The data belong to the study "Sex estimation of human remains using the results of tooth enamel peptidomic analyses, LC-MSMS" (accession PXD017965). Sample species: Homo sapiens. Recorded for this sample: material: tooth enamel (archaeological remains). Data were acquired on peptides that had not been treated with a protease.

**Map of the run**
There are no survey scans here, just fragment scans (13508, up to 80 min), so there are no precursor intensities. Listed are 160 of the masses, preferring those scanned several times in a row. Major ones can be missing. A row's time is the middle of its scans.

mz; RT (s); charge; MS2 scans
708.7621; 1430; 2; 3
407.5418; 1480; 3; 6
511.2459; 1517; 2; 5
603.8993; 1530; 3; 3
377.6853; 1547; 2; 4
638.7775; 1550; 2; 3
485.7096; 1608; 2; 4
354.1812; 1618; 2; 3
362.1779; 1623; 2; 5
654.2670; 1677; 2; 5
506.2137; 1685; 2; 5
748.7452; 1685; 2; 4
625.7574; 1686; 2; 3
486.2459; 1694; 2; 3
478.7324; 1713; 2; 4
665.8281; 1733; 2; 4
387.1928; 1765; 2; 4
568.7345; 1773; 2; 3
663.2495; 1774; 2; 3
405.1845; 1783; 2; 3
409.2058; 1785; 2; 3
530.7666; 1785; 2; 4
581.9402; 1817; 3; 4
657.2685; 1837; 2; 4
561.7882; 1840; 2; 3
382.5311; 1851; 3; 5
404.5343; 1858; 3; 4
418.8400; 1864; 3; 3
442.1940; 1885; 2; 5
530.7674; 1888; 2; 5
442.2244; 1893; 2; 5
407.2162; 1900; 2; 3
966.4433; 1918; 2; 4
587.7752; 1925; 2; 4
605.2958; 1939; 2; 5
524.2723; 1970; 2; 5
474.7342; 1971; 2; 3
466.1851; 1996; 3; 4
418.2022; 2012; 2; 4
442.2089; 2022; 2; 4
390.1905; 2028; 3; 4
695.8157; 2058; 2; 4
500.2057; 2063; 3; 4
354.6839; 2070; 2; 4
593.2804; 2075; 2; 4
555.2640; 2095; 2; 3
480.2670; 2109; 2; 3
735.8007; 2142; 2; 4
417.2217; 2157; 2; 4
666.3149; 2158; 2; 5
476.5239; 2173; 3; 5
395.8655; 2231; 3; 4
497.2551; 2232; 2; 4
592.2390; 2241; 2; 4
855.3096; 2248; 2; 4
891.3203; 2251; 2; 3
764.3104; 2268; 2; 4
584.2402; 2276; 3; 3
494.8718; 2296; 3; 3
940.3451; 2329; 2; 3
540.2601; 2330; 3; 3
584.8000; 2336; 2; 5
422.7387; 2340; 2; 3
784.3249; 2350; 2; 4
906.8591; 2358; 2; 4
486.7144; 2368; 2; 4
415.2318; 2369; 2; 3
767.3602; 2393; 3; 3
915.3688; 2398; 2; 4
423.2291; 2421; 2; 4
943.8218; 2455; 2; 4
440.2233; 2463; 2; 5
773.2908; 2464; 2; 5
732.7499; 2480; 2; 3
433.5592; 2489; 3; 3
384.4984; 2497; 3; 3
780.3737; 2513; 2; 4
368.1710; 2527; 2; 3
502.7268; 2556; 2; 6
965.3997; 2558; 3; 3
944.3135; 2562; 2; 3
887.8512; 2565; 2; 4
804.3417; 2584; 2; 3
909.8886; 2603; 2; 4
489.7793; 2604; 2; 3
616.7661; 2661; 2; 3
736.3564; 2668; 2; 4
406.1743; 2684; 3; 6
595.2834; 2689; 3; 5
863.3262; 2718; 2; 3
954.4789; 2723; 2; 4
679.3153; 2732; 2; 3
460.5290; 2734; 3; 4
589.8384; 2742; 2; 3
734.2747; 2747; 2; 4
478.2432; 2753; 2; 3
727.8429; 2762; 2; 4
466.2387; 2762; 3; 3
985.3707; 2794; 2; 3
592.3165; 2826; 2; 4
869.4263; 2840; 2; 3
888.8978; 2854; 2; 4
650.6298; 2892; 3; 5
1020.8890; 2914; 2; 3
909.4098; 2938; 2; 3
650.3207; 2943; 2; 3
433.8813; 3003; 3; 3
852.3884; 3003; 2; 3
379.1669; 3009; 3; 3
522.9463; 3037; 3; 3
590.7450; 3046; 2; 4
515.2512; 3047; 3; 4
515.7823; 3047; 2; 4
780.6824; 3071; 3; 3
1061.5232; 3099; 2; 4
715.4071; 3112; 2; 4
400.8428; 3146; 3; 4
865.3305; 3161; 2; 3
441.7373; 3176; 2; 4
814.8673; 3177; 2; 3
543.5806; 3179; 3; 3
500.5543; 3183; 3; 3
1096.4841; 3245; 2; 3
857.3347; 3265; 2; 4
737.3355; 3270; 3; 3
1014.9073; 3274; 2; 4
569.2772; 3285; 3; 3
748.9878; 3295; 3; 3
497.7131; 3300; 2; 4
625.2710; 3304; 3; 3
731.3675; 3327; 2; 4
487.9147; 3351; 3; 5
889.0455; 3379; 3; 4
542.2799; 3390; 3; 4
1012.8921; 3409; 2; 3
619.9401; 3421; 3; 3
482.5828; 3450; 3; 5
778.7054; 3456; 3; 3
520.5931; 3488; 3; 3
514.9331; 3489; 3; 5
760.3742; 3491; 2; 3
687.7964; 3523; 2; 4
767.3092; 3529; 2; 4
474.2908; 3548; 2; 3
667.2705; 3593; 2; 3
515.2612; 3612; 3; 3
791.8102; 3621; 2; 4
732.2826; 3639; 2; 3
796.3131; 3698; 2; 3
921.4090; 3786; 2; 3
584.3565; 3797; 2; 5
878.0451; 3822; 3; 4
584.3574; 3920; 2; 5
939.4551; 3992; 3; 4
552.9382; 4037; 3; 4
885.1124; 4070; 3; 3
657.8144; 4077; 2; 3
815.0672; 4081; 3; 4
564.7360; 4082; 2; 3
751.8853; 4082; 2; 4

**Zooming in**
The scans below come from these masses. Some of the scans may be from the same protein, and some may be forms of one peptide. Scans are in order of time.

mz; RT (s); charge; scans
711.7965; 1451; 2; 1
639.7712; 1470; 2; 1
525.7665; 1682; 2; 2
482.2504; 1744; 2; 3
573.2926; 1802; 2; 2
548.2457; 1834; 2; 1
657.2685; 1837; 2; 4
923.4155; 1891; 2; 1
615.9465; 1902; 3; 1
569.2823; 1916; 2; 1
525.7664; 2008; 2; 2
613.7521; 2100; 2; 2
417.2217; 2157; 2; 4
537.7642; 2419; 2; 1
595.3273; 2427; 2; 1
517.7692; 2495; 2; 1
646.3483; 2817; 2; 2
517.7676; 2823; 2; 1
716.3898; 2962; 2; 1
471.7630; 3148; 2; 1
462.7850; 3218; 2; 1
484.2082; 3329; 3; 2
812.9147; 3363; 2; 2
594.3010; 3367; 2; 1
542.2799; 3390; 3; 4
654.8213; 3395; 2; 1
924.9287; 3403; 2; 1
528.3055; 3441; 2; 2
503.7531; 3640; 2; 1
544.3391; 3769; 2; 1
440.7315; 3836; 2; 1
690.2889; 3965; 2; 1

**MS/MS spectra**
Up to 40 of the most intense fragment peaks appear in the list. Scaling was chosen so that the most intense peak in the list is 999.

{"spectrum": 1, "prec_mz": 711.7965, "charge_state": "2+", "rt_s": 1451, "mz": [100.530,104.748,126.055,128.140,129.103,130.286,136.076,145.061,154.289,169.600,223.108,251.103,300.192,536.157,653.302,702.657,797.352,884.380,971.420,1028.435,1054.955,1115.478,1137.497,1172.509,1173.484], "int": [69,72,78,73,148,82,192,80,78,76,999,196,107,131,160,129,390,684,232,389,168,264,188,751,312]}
What each peak is: {"y7": 653.302, "y9": 797.352, "y10": 884.380, "y11": 971.420, "y12": 1028.435, "y13": 1115.478, "y14": 1172.509, "b2": 251.103, "y2-H2O": 145.061, "a2": 223.108, "immonium Y": 136.076}
Candidate peptides: {"SYGSGSSSGGYRGGSG": "90%"}

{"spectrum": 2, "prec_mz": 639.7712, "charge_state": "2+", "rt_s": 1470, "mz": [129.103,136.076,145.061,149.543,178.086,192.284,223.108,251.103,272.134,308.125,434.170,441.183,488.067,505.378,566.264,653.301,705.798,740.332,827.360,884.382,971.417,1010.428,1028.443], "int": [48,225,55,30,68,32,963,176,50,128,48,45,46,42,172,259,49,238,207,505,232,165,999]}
Against scan 1, this peptide measures about 144.05 Da lighter. The peaks in common include scan 1's b2. Moved by the same mass: scan 1's y9 to 653.301 (y7 here), y10 to 740.332 (y8 here), y11 to 827.360 (y9 here), y12 to 884.382 (y10 here), y13 to 971.417 (y11 here).
What each peak is: {"y6": 566.264, "y7": 653.301, "y8": 740.332, "y9": 827.360, "y10": 884.382, "y11": 971.417, "y12": 1028.443, "b2": 251.103, "b3": 308.125, "y3-NH3": 272.134, "y12-H2O": 1010.428, "b5-H2O": 434.170, "a2": 223.108, "internal GS": 145.061, "immonium Y": 136.076}
Candidate peptides: {"SYGSGSSSGGYRGG": "99%"}

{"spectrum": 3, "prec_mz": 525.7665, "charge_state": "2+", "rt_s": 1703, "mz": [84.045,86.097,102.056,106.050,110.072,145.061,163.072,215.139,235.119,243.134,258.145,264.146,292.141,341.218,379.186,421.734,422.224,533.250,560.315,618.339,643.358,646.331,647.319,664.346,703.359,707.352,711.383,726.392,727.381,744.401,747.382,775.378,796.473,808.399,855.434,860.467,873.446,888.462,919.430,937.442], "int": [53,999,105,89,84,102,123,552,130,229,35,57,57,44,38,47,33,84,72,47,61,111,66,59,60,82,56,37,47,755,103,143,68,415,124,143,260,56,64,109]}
What each peak is: {"y1": 106.050, "y2": 163.072, "y5": 560.315, "y6": 707.352, "y7": 808.399, "y8": 937.442, "b2": 243.134, "b5": 647.319, "b6": 775.378, "b7": 888.462, "y2-H2O": 145.061, "y3-H2O": 258.145, "y7-CH4SO": 744.401, "y8-CH4SO": 873.446, "y8-H2O": 919.430, "b6-CH4SO": 711.383, "b6-H2O 2+": 379.186, "a2": 215.139, "a6": 747.382, "a7": 860.467, "internal TM[Oxidation]RQ": 533.250, "immonium E-H2O": 84.045, "immonium L/I": 86.097, "immonium E": 102.056}
Candidate peptides: {"LETM[Oxidation]RQLGS": "99%"}

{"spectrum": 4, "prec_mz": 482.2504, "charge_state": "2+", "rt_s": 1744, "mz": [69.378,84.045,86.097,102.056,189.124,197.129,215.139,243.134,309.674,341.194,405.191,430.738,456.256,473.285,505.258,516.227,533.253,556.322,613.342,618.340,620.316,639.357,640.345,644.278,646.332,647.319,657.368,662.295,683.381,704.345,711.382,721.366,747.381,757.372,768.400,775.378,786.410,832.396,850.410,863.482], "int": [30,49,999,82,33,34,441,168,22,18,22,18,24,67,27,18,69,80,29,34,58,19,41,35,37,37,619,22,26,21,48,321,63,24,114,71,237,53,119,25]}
Compared with scan 3, the neutral mass is about 87.03 Da lighter. The peaks in common include that scan's b2, b5 and b6. Shifted by that mass: that scan's y5 to 473.285 (y4 here), y6 to 620.316 (y5 here), y7 to 721.366 (y6 here), y8 to 850.410 (y7 here).
What each peak is: {"y2": 189.124, "y4": 473.285, "y5": 620.316, "y6": 721.366, "y7": 850.410, "b2": 243.134, "b5": 647.319, "b6": 775.378, "y4-NH3": 456.256, "y5-CH4SO": 556.322, "y6-CH4SO": 657.368, "y6-NH3": 704.345, "y7-CH4SO": 786.410, "y7-H2O": 832.396, "b6-CH4SO": 711.382, "b6-H2O": 757.372, "a2": 215.139, "a6": 747.381, "internal TM[Oxidation]R": 405.191, "internal TM[Oxidation]RQ": 533.253, "immonium E-H2O": 84.045, "immonium L/I": 86.097, "immonium E": 102.056}
Candidate peptides: {"LETM[Oxidation]RQLG": "99%"}

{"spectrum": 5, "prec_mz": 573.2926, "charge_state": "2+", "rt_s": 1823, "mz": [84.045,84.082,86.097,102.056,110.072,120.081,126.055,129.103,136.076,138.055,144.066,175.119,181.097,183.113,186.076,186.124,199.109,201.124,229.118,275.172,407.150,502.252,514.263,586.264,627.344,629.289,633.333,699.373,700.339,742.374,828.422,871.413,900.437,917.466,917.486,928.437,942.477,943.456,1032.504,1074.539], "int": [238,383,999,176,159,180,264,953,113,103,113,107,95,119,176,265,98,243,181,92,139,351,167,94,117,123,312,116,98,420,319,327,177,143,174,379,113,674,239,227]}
What each peak is: {"y3": 275.172, "y8": 917.466, "y9": 1032.504, "b2": 229.118, "b5": 627.344, "b6": 742.374, "b7": 871.413, "b8": 928.437, "y8-NH3": 900.437, "a2": 201.124, "internal DELR": 514.263, "immonium E-H2O": 84.045, "immonium K-NH3": 84.082, "immonium L/I": 86.097, "immonium E": 102.056}
Candidate peptides: {"LDELRDEGKA": "98%"}

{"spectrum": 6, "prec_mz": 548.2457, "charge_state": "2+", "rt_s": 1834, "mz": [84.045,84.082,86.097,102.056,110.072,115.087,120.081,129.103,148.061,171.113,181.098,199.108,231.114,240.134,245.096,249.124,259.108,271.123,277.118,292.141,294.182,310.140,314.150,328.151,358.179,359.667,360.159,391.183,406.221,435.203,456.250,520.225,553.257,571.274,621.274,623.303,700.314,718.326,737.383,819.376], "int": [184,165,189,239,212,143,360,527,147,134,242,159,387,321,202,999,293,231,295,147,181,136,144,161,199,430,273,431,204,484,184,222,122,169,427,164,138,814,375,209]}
What each peak is: {"y1": 148.061, "y3": 391.183, "y4": 520.225, "y5": 621.274, "y6": 718.326, "y6 2+": 359.667, "y7": 819.376, "b2": 277.118, "y6-H2O": 700.314, "b2-H2O": 259.108, "b3-H2O": 360.159, "a1": 102.056, "a2": 249.124, "internal TP-CO": 171.113, "internal TP-H2O": 181.098, "internal TP": 199.108, "internal PTE-H2O": 310.140, "internal PTE": 328.151, "internal PTEKD": 571.274, "immonium E-H2O": 84.045, "immonium K-NH3": 84.082, "immonium F": 120.081}
Candidate peptides: {"EFTPTEKDE": "99%"}

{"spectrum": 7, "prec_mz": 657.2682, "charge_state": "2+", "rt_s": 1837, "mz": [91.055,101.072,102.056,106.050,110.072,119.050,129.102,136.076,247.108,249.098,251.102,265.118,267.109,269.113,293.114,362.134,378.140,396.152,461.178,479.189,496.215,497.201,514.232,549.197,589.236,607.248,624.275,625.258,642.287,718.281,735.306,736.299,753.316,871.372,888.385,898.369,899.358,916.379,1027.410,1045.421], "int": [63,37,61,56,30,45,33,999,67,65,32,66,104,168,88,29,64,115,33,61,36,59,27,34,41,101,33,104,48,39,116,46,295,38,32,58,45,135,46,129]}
What each peak is: {"y1": 106.050, "y2": 269.113, "b2": 267.109, "b3": 396.152, "b4": 497.201, "b5": 625.258, "b6": 753.316, "b7": 916.379, "b8": 1045.421, "y2-H2O": 251.102, "b2-H2O": 249.098, "b3-H2O": 378.140, "b4-H2O": 479.189, "b5-H2O": 607.248, "b6-H2O": 735.306, "b7-H2O": 898.369, "b7-NH3": 899.358, "b8-H2O": 1027.410, "a1": 102.056, "a7": 888.385, "internal YE-CO": 265.118, "internal YE": 293.114, "internal HETQ": 496.215, "immonium Q": 101.072, "immonium H": 110.072, "immonium Y": 136.076}
Candidate peptides: {"EHETQQYEYS": "99%"}

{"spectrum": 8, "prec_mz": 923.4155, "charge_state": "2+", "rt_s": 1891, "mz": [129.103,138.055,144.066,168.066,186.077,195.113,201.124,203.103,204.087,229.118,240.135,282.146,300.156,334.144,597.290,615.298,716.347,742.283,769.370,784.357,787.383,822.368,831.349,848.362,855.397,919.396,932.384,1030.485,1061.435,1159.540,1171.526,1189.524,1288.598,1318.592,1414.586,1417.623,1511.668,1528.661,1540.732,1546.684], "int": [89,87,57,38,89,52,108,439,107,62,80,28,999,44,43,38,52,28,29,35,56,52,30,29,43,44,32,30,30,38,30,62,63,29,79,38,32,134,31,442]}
What each peak is: {"y2": 203.103, "y3": 300.156, "b2": 229.118, "b5": 615.298, "b6": 716.347, "b7": 787.383, "b10": 1159.540, "b11": 1288.598, "b12": 1417.623, "b13": 1546.684, "b14 2+": 822.368, "y3-H2O": 282.146, "b5-H2O": 597.290, "b7-H2O": 769.370, "b13-H2O": 1528.661, "a2": 201.124, "internal PP": 195.113}
Candidate peptides: {"DIEKETAKDEEEEPPS": "99%"}

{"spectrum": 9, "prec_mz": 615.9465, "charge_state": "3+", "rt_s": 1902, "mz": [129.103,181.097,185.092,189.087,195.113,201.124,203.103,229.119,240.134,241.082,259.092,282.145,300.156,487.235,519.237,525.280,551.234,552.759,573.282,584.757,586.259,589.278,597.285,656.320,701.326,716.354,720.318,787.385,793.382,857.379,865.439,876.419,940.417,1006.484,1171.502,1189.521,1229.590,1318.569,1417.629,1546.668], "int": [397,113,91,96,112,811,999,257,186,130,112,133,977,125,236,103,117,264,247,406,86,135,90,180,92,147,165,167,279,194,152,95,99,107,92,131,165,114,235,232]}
The same neutral mass as scan 8, at another charge and at about the same time. Recurring here: that scan's b2, b6, b7, b12, b13, y2 and y3.
What each peak is: {"y2": 203.103, "y3": 300.156, "b2": 229.119, "b6": 716.354, "b7": 787.385, "b12": 1417.629, "b13": 1546.668, "y2-H2O": 185.092, "y3-H2O": 282.145, "y15-NH3 2+": 857.379, "b5-H2O": 597.285, "a2": 201.124, "internal PP": 195.113, "internal EE-H2O": 241.082, "internal EE": 259.092}
Candidate peptides: {"DIEKETAKDEEEEPPS": "90%"}

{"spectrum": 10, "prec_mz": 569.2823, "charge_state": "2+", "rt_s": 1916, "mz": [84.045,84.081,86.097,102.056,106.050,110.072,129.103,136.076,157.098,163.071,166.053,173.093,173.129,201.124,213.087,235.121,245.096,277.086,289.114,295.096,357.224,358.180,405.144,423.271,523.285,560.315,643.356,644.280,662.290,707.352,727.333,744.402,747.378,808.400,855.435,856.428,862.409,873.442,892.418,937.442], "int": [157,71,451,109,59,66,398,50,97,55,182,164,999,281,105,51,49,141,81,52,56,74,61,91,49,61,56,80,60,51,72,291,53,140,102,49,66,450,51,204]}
Compared with scan 3, the neutral mass is about 87.03 Da heavier. Shared peaks include scan 3's y1, y2, y5, y6, y7 and y8. Shifted by that mass: that scan's b6 to 862.409 (b7 here).
What each peak is: {"y1": 106.050, "y2": 163.071, "y5": 560.315, "y6": 707.352, "y7": 808.400, "y8": 937.442, "b2": 201.124, "b7": 862.409, "y6-CH4SO": 643.356, "y7-CH4SO": 744.402, "y8-CH4SO": 873.442, "a2": 173.129, "immonium E-H2O": 84.045, "immonium L/I": 86.097, "immonium E": 102.056}
Candidate peptides: {"SLETM[Oxidation]RQLGS": "99%"}

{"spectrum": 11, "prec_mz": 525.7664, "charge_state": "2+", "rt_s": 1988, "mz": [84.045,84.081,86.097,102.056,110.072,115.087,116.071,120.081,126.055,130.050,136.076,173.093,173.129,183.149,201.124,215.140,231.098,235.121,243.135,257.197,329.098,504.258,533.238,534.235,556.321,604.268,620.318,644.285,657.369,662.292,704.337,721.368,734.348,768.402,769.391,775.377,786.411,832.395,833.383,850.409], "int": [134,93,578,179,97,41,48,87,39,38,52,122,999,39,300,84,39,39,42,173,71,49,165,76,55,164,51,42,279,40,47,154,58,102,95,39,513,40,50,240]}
Against scan 10, the neutral mass is about 87.03 Da lighter. Shared peaks include scan 10's b2. Shifted by that mass: that scan's y6 to 620.318 (y5 here), y7 to 721.368 (y6 here), y8 to 850.409 (y7 here).
What each peak is: {"y5": 620.318, "y6": 721.368, "y7": 850.409, "b2": 201.124, "b6": 734.348, "y5-CH4SO": 556.321, "y6-CH4SO": 657.369, "y6-NH3": 704.337, "y7-CH4SO": 786.411, "y7-H2O": 832.395, "y7-NH3": 833.383, "a2": 173.129, "internal LE-CO": 215.140, "internal ET": 231.098, "internal LE": 243.135, "internal ETM[Oxidation]R": 534.235, "immonium E-H2O": 84.045, "immonium L/I": 86.097, "immonium E": 102.056}
Candidate peptides: {"SLETM[Oxidation]RQLG": "99%"}

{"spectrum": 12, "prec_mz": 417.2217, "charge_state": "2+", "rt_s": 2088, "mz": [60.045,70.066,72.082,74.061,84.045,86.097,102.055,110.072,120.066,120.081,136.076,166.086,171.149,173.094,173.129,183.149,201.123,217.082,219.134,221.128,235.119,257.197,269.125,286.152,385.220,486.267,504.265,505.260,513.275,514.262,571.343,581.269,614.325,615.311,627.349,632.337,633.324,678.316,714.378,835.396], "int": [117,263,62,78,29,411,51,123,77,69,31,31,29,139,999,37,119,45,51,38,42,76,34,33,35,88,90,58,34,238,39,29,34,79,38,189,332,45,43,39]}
What each peak is: {"y1": 120.066, "y2": 219.134, "y5": 633.324, "b2": 201.123, "b4": 486.267, "b5": 615.311, "b6": 714.378, "y1-H2O": 102.055, "a1": 60.045, "a2": 173.129, "internal RE": 286.152, "internal REEV": 514.262, "immonium V": 72.082, "immonium T": 74.061, "immonium E-H2O": 84.045, "immonium L/I": 86.097}
Candidate peptides: {"SLREEVT": "50%", "SLQGTQVT": "10%", "something unlisted": "40%"}
The fragments do not clearly separate these candidates.

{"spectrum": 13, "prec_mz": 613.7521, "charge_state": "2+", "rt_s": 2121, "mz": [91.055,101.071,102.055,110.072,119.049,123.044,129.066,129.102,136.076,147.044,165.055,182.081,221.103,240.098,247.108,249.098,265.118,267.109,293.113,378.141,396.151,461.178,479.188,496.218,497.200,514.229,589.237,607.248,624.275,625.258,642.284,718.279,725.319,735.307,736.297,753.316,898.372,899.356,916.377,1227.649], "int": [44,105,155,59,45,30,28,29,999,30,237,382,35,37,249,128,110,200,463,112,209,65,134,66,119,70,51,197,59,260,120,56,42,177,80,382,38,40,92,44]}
Relative to scan 7, the neutral mass is about 87.03 Da lighter. Recurring here: that scan's b2, b3, b4, b5, b6 and b7. Moved by the same mass: scan 7's y2 to 182.081 (y1 here).
What each peak is: {"y1": 182.081, "b2": 267.109, "b3": 396.151, "b4": 497.200, "b5": 625.258, "b6": 753.316, "b7": 916.377, "y2-H2O": 293.113, "b2-H2O": 249.098, "b3-H2O": 378.141, "b4-H2O": 479.188, "b4-H2O 2+": 240.098, "b5-H2O": 607.248, "b6-H2O": 735.307, "b6-NH3": 736.297, "b7-H2O": 898.372, "b7-NH3": 899.356, "a1": 102.055, "a6": 725.319, "internal HETQ": 496.218, "immonium Q": 101.071, "immonium H": 110.072, "immonium Y": 136.076}
Candidate peptides: {"EHETQQYEY": "99%"}

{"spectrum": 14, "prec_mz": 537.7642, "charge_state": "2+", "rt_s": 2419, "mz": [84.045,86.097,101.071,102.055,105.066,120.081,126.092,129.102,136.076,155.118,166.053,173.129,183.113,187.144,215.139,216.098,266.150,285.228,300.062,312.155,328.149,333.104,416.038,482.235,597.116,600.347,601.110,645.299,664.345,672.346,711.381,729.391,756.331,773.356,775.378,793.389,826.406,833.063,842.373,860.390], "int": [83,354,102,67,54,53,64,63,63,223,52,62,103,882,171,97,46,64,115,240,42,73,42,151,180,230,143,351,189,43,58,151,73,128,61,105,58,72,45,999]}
What each peak is: {"y4": 482.235, "y5": 645.299, "y6": 773.356, "y7": 860.390, "b2": 215.139, "y6-NH3": 756.331, "y7-H2O": 842.373, "a2": 187.144, "internal SQ": 216.098, "immonium Q-NH3": 84.045, "immonium L/I": 86.097, "immonium Q": 101.071, "immonium Y": 136.076}
Candidate peptides: {"TLSQYSRYG": "99%"}

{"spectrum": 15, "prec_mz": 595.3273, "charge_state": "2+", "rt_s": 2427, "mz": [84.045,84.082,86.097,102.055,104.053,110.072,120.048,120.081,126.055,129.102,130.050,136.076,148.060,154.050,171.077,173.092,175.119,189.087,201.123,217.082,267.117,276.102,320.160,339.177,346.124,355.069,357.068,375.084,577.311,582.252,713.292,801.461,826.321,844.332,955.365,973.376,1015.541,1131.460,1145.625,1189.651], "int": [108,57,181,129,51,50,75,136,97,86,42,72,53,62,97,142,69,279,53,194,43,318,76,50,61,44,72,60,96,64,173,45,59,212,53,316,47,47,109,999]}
What each peak is: {"y1": 175.119, "y7": 801.461, "b9": 1015.541, "precursor": 1189.651, "immonium Q-NH3": 84.045, "immonium L/I": 86.097, "immonium M": 104.053}
Candidate peptides: {"TMRQLGSLQR": "60%", "something unlisted": "40%"}

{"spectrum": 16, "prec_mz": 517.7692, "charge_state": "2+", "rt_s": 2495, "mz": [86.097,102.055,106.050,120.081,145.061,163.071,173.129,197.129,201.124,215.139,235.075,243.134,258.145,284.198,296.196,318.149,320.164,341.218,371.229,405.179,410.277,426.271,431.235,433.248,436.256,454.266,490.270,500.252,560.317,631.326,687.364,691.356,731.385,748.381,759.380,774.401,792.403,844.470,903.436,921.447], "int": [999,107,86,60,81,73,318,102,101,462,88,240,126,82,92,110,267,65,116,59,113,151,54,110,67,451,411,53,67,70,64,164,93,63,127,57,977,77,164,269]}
Relative to scan 3, this peptide measures about 15.99 Da lighter. The peaks in common include that scan's b2, y1, y2 and y5. Shifted by that mass: that scan's b5 to 631.326, b6 to 759.380, y6 to 691.356, y7 to 792.403, y8 to 921.447.
What each peak is: {"y1": 106.050, "y2": 163.071, "y5": 560.317, "y6": 691.356, "y7": 792.403, "y8": 921.447, "b2": 243.134, "b5": 631.326, "b6": 759.380, "y2-H2O": 145.061, "y3-H2O": 258.145, "y8-H2O": 903.436, "a2": 215.139, "a6": 731.385, "immonium L/I": 86.097, "immonium E": 102.055}
Candidate peptides: {"LETMRQLGS": "99%"}

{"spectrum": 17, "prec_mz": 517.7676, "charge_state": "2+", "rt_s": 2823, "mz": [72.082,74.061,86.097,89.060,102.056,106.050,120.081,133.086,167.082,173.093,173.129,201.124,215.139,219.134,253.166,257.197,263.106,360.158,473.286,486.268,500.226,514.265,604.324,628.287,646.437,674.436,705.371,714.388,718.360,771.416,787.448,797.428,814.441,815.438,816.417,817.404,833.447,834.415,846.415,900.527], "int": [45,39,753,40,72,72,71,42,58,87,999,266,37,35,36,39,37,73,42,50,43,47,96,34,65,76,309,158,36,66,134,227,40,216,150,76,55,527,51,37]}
Compared with scan 11, the neutral mass is about 16.00 Da lighter. Shared peaks include that scan's b2. Shifted by that mass: that scan's b6 to 718.360, y5 to 604.324, y6 to 705.371, y7 to 834.415.
What each peak is: {"y4": 473.286, "y5": 604.324, "y6": 705.371, "y7": 834.415, "b2": 201.124, "b6": 718.360, "b7": 846.415, "a2": 173.129, "immonium T": 74.061, "immonium L/I": 86.097, "immonium E": 102.056}
Candidate peptides: {"SLETMRQLG": "99%"}

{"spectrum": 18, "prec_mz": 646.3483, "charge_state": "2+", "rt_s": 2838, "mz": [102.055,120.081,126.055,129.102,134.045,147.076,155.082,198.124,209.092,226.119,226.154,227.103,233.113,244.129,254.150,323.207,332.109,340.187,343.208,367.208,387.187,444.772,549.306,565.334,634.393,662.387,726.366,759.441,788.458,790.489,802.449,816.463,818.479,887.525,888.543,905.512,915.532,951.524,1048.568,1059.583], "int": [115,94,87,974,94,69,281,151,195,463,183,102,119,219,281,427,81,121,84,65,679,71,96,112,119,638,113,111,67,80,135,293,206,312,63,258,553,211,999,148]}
What each peak is: {"y1": 134.045, "y2": 233.113, "y4": 387.187, "y7": 726.366, "y10": 1048.568, "b2": 244.129, "b8": 905.512, "b10": 1059.583, "b2-H2O": 226.119, "b2-NH3": 227.103, "b5-NH3": 549.306, "internal PGV": 254.150, "internal KPP": 323.207, "internal PEL": 340.187, "internal PKPEL": 565.334, "internal PPKPEL": 662.387, "immonium E": 102.055}
Candidate peptides: {"DKPPKPELPGVD": "98%"}

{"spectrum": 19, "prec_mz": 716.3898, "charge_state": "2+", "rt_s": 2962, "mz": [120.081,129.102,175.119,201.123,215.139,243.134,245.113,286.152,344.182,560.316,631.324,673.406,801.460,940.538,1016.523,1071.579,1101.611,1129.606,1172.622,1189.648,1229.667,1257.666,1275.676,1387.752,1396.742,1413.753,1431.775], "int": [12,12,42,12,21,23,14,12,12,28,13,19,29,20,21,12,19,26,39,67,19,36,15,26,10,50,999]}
Against scan 16, the neutral mass is about 397.24 Da heavier. Shared peaks include scan 16's b2 and b5. Moved by the same mass: scan 16's y2 to 560.316 (y5 here), y7 to 1189.648 (y10 here).
What each peak is: {"y1": 175.119, "y5": 560.316, "y6": 673.406, "y7": 801.460, "y10": 1189.648, "b2": 243.134, "b3": 344.182, "b5": 631.324, "b9": 1016.523, "b10": 1129.606, "b11": 1257.666, "y2-NH3": 286.152, "y8-NH3": 940.538, "y9-NH3": 1071.579, "y10-NH3": 1172.622, "a2": 215.139, "a10": 1101.611, "a11": 1229.667, "precursor": 1431.775}
Candidate peptides: {"LETMRQLGSLQR": "99%"}

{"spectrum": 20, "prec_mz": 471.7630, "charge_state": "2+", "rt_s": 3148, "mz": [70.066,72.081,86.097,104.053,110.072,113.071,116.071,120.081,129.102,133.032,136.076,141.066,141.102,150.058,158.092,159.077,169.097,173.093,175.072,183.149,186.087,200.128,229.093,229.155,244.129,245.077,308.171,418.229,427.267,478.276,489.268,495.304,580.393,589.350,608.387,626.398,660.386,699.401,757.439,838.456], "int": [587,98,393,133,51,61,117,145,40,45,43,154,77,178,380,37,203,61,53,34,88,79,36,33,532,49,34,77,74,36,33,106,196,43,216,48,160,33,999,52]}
What each peak is: {"y1": 150.058, "y5": 589.350, "y6": 660.386, "y7": 757.439, "b2": 186.087, "a2": 158.092, "internal AP-CO": 141.102, "internal AP": 169.097, "internal PARLG": 495.304, "internal PARLGI": 608.387, "immonium P": 70.066, "immonium L/I": 86.097, "immonium M": 104.053}
Candidate peptides: {"NAPARLGIM": "95%"}

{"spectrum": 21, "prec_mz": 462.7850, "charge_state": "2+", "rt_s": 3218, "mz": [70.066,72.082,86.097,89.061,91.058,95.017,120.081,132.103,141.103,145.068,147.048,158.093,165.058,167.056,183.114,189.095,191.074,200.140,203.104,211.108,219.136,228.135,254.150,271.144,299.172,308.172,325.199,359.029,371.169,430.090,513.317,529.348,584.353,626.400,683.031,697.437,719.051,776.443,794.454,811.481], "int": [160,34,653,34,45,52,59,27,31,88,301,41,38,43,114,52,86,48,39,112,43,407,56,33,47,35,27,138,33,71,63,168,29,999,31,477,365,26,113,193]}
What each peak is: {"y1": 132.103, "y5": 529.348, "y6": 626.400, "y7": 697.437, "y8": 811.481, "b2": 228.135, "b3": 299.172, "y8-NH3": 794.454, "b2-NH3": 211.108, "b8-NH3": 776.443, "a2": 200.140, "internal PAR": 325.199, "immonium P": 70.066, "immonium L/I": 86.097}
Candidate peptides: {"LNAPARLGI": "99%"}

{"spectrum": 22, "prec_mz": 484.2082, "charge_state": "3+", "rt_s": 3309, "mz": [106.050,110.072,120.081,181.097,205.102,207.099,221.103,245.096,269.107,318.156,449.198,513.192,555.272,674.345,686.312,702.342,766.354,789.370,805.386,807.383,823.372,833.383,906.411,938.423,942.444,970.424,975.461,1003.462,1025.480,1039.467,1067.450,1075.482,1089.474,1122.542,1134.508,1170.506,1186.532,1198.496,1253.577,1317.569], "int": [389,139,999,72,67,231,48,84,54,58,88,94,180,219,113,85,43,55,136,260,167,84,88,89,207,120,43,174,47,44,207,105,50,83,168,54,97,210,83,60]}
What each peak is: {"y1": 106.050, "y4": 513.192, "b8": 807.383, "b9": 938.423, "b7-H2O": 702.342, "b8-H2O": 789.370, "b11-H2O": 1198.496, "immonium F": 120.081}
Candidate peptides: {"VTICSCISMMFES": "55%", "something unlisted": "45%"}

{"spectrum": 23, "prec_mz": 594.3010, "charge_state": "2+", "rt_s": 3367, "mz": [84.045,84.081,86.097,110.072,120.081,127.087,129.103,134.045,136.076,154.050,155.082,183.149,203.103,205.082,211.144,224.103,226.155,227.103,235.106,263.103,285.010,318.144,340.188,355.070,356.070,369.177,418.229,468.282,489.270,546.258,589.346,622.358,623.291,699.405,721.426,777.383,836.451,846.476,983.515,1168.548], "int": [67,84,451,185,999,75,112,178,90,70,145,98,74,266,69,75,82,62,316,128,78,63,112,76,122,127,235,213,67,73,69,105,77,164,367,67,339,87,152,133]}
What each peak is: {"y1": 134.045, "y2": 205.082, "b2": 226.155, "b4": 468.282, "b6": 622.358, "b7": 721.426, "b8": 836.451, "b9": 983.515, "internal PG-CO": 127.087, "internal PG": 155.082, "internal LP-CO": 183.149, "internal LP": 211.144, "internal PE": 227.103, "internal DF-CO": 235.106, "internal DF": 263.103, "internal PEL": 340.188, "internal PGVD": 369.177, "immonium E-H2O": 84.045, "immonium K-NH3": 84.081, "immonium L/I": 86.097, "immonium F": 120.081}
Candidate peptides: {"KPELPGVDFAD": "99%"}

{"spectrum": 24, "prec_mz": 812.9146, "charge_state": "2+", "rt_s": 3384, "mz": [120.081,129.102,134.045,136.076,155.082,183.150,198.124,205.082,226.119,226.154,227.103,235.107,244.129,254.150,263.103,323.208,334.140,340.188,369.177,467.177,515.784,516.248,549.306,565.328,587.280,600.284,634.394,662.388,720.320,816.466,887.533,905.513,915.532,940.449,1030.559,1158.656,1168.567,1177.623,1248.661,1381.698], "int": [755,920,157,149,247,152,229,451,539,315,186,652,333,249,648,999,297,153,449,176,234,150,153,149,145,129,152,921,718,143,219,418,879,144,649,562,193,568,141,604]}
Against scan 18, the neutral mass is about 333.13 Da heavier. Shared peaks include that scan's b2, b8 and y1. Shifted by that mass: that scan's y4 to 720.320 (y7 here), y10 to 1381.698 (y13 here).
What each peak is: {"y1": 134.045, "y2": 205.082, "y4": 467.177, "y7": 720.320, "y13": 1381.698, "b2": 244.129, "b8": 905.513, "b11": 1158.656, "y3-H2O": 334.140, "b2-H2O": 226.119, "b2-NH3": 227.103, "b5-NH3": 549.306, "internal PGV": 254.150, "internal KPP": 323.208, "internal PEL": 340.188, "internal PGVD": 369.177, "internal PGVDF": 516.248, "internal PGVDFA": 587.280, "internal PPKPEL": 662.388, "immonium F": 120.081}
Candidate peptides: {"DKPPKPELPGVDFAD": "90%"}

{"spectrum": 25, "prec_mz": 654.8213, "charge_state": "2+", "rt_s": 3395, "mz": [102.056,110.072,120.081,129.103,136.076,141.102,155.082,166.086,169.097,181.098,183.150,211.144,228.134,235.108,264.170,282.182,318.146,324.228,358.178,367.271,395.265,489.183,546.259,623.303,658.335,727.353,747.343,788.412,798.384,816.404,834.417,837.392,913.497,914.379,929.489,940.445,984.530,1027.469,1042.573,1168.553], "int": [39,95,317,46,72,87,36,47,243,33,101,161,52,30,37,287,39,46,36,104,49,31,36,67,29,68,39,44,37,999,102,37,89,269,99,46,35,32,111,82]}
What each peak is: none made
Candidate peptides: no reliable match

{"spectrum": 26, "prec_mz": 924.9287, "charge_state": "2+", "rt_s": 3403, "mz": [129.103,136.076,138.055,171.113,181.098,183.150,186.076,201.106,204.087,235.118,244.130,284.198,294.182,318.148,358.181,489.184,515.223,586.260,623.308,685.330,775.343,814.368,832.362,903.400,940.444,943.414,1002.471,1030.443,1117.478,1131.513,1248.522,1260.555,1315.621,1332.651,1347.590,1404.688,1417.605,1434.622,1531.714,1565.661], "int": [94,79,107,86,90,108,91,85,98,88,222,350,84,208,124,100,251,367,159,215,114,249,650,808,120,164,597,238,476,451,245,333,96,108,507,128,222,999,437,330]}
What each peak is: {"y3": 318.148, "y7": 775.343, "y8": 832.362, "y9": 903.400, "y10": 1002.471, "y12": 1260.555, "y13": 1347.590, "y14": 1434.622, "y15": 1565.661, "b2": 171.113, "b3": 284.198, "b15": 1531.714, "y14-NH3": 1417.605}
Candidate peptides: {"LGIMSSEEVAGGREDPMA": "99%"}

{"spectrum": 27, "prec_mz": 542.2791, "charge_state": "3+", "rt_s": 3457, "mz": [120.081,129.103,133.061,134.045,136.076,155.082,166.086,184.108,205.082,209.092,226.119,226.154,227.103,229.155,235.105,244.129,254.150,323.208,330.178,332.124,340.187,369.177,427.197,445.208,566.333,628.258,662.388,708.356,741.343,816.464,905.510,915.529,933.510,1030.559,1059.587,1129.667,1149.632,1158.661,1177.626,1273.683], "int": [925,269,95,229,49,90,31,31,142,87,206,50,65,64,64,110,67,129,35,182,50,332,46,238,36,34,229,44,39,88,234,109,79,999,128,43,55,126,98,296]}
The same neutral mass as scan 24, at another charge. Recurring here: scan 24's b2, b8, b11, y1 and y2.
What each peak is: {"y1": 134.045, "y2": 205.082, "b2": 244.129, "b5": 566.333, "b8": 905.510, "b10": 1059.587, "b11": 1158.661, "b12": 1273.683, "b2-H2O": 226.119, "b2-NH3": 227.103, "internal PG": 155.082, "internal KP": 226.154, "internal PGV": 254.150, "internal KPP": 323.208, "internal PEL": 340.187, "internal PGVD": 369.177, "internal PPKPEL": 662.388, "immonium F": 120.081}
Candidate peptides: {"DKPPKPELPGVDFAD": "99%"}

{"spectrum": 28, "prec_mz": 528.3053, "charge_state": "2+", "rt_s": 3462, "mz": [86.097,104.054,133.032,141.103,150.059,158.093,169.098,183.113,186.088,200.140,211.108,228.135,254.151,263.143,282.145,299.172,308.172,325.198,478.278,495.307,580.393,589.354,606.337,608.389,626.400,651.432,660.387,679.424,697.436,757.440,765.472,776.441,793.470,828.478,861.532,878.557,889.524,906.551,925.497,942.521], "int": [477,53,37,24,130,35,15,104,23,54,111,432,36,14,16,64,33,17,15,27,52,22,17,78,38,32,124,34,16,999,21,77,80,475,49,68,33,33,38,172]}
Relative to scan 20, the neutral mass is about 113.08 Da heavier. Recurring here: that scan's y1, y5, y6 and y7. Moved by the same mass: that scan's b2 to 299.172 (b3 here).
What each peak is: {"y1": 150.059, "y2": 263.143, "y5": 589.354, "y6": 660.387, "y7": 757.440, "y8": 828.478, "y9": 942.521, "b2": 228.135, "b3": 299.172, "b8": 793.470, "b9": 906.551, "y9-NH3": 925.497, "b2-NH3": 211.108, "b3-NH3": 282.145, "b6-NH3": 606.337, "b8-NH3": 776.441, "b9-NH3": 889.524, "a2": 200.140, "a8": 765.472, "a9": 878.557, "internal AP-CO": 141.103, "internal NA-CO": 158.093, "internal AP": 169.098, "internal NA": 186.088, "internal PAR": 325.198, "internal PARLG": 495.307, "internal PARLGI": 608.389, "immonium L/I": 86.097, "immonium M": 104.054}
Candidate peptides: {"LNAPARLGIM": "99%"}

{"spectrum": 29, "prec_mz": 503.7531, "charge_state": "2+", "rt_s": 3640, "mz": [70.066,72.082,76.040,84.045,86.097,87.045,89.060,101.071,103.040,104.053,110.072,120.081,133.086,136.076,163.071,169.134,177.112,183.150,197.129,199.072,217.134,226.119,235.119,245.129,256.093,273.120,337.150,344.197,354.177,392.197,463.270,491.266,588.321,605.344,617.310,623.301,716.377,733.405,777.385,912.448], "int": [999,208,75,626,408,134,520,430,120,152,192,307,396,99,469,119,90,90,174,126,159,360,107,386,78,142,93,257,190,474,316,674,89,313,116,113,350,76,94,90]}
What each peak is: {"y1": 76.040, "y2": 163.071, "b2": 197.129, "b3": 344.197, "b4": 491.266, "b5": 588.321, "b6": 716.377, "y3-H2O": 273.120, "a2": 169.134, "a4": 463.270, "internal PQQ": 354.177, "internal PFF": 392.197, "internal PFFPQ": 617.310, "immonium P": 70.066, "immonium V": 72.082, "immonium Q-NH3": 84.045, "immonium Q": 101.071, "immonium F": 120.081}
Candidate peptides: {"VPFFPQQSG": "99%"}

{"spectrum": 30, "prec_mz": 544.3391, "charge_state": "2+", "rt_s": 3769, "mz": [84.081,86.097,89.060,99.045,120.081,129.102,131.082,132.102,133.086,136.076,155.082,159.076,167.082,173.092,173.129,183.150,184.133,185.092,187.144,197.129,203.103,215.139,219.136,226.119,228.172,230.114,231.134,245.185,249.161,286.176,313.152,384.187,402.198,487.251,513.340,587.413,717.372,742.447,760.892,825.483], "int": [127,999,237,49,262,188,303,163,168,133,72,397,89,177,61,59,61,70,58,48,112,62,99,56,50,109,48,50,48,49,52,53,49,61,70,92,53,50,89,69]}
What each peak is: {"y1": 132.102, "y2": 245.185, "y5": 587.413, "b2": 159.076, "b3": 230.114, "b5": 402.198, "b8": 742.447, "b4-H2O": 313.152, "b5-H2O": 384.187, "b9-H2O": 825.483, "a2": 131.082, "internal AT-H2O": 155.082, "internal AT": 173.092, "internal IT-CO": 187.144, "internal IT-H2O": 197.129, "internal IT": 215.139, "internal VK": 228.172, "immonium K-NH3": 84.081, "immonium L/I": 86.097}
Candidate peptides: {"SAATAVKITLL": "99%"}

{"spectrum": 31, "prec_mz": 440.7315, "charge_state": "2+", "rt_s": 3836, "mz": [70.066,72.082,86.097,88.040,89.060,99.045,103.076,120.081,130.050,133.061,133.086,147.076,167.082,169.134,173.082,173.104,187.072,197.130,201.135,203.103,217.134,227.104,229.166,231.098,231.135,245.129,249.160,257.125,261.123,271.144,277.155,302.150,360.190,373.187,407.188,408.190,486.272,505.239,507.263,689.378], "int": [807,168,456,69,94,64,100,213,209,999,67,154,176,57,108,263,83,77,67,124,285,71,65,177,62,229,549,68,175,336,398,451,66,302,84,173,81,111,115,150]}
What each peak is: {"y1": 133.061, "y3": 261.123, "y4": 408.190, "y5": 505.239, "b2": 277.155, "y2-NH3": 187.072, "a2": 249.160, "internal VP-CO": 169.134, "internal VP": 197.130, "internal PF-CO": 217.134, "internal PF": 245.129, "internal PFG": 302.150, "internal YVP": 360.190, "internal PFGA": 373.187, "internal YVPF": 507.263, "immonium P": 70.066, "immonium V": 72.082, "immonium L/I": 86.097, "immonium F": 120.081}
Candidate peptides: {"LYVPFGAN": "99%"}

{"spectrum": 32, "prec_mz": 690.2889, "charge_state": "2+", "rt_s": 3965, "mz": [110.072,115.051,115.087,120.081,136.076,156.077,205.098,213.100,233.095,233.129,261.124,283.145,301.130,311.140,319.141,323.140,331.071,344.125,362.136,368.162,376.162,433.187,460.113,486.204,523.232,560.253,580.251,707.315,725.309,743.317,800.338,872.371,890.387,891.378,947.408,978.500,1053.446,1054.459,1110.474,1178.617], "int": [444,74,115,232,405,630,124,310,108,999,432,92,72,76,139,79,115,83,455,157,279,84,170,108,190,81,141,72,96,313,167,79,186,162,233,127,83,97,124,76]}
What each peak is: {"y9": 743.317, "y10": 890.387, "y11": 947.408, "b2": 115.051, "b4": 319.141, "b5": 376.162, "b6": 433.187, "b4-H2O": 301.130, "immonium F": 120.081, "immonium Y": 136.076}
Candidate peptides: {"GGFGGGGFGGGGYGGGY-[Amidated]": "85%", "something unlisted": "15%"}

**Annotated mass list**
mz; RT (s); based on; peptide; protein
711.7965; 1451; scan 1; SYGSGSSSGGYRGGSG; KRT1 (or a close relative), a contaminant
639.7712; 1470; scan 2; SYGSGSSSGGYRGG; KRT1 (or a close relative), a contaminant
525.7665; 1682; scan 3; LETM[Oxidation]RQLGS; AMBN
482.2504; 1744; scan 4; LETM[Oxidation]RQLG; AMBN
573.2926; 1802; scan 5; LDELRDEGKA; ALB
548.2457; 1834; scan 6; EFTPTEKDE; B2M
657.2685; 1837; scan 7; EHETQQYEYS; AMBN
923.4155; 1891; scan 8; DIEKETAKDEEEEPPS; ADAM9
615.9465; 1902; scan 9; DIEKETAKDEEEEPPS; ADAM9
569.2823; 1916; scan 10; SLETM[Oxidation]RQLGS; AMBN
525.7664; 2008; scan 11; SLETM[Oxidation]RQLG; AMBN
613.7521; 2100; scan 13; EHETQQYEY; AMBN
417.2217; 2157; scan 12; SLREEVT (only a guess); -
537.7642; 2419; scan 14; TLSQYSRYG; AMBN
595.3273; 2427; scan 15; TMRQLGSLQR (uncertain); AMBN, if the peptide is right
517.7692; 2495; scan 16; LETMRQLGS; AMBN
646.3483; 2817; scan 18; DKPPKPELPGVD; AMBN
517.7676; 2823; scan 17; SLETMRQLG; AMBN
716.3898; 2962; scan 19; LETMRQLGSLQR; AMBN
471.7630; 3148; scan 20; NAPARLGIM; AMBN
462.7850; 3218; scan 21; LNAPARLGI; AMBN
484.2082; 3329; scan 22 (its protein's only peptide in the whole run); VTICSCISMMFES (uncertain); NALCN, if the peptide is right (rests on one peptide)
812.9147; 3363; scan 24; DKPPKPELPGVDFAD; AMBN
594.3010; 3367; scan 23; KPELPGVDFAD; AMBN
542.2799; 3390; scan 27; DKPPKPELPGVDFAD; AMBN
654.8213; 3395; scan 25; unknown; -
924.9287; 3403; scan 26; LGIMSSEEVAGGREDPMA; AMBN
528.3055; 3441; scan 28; LNAPARLGIM; AMBN
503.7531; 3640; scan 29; VPFFPQQSG; AMBN
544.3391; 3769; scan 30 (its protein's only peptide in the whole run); SAATAVKITLL; SERPINA3 (rests on one peptide)
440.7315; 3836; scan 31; LYVPFGAN; AMBN
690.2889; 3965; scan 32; GGFGGGGFGGGGYGGGY-[Amidated]; KRT1 (or a close relative), a contaminant

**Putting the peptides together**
- Scans 1, 2 and 32: 3 peptides of Keratin, type II cytoskeletal 1 (KRT1, P04264), a common contaminant. These scans cover residues 127-143 and 577-592 of its 644 residues.
- Scans 3, 4, 7, 10, 11, 13, 14, 16, 17, 18, 19, 20, 21, 23, 24, 26, 27, 28, 29 and 31: 17 peptides of Ameloblastin (AMBN, Q9NP70). These scans cover residues 27-35, 43-55, 58-66, 93-102, 171-185, 242-249 and 251-274 of its 447 residues. Scan 15 may belong here too.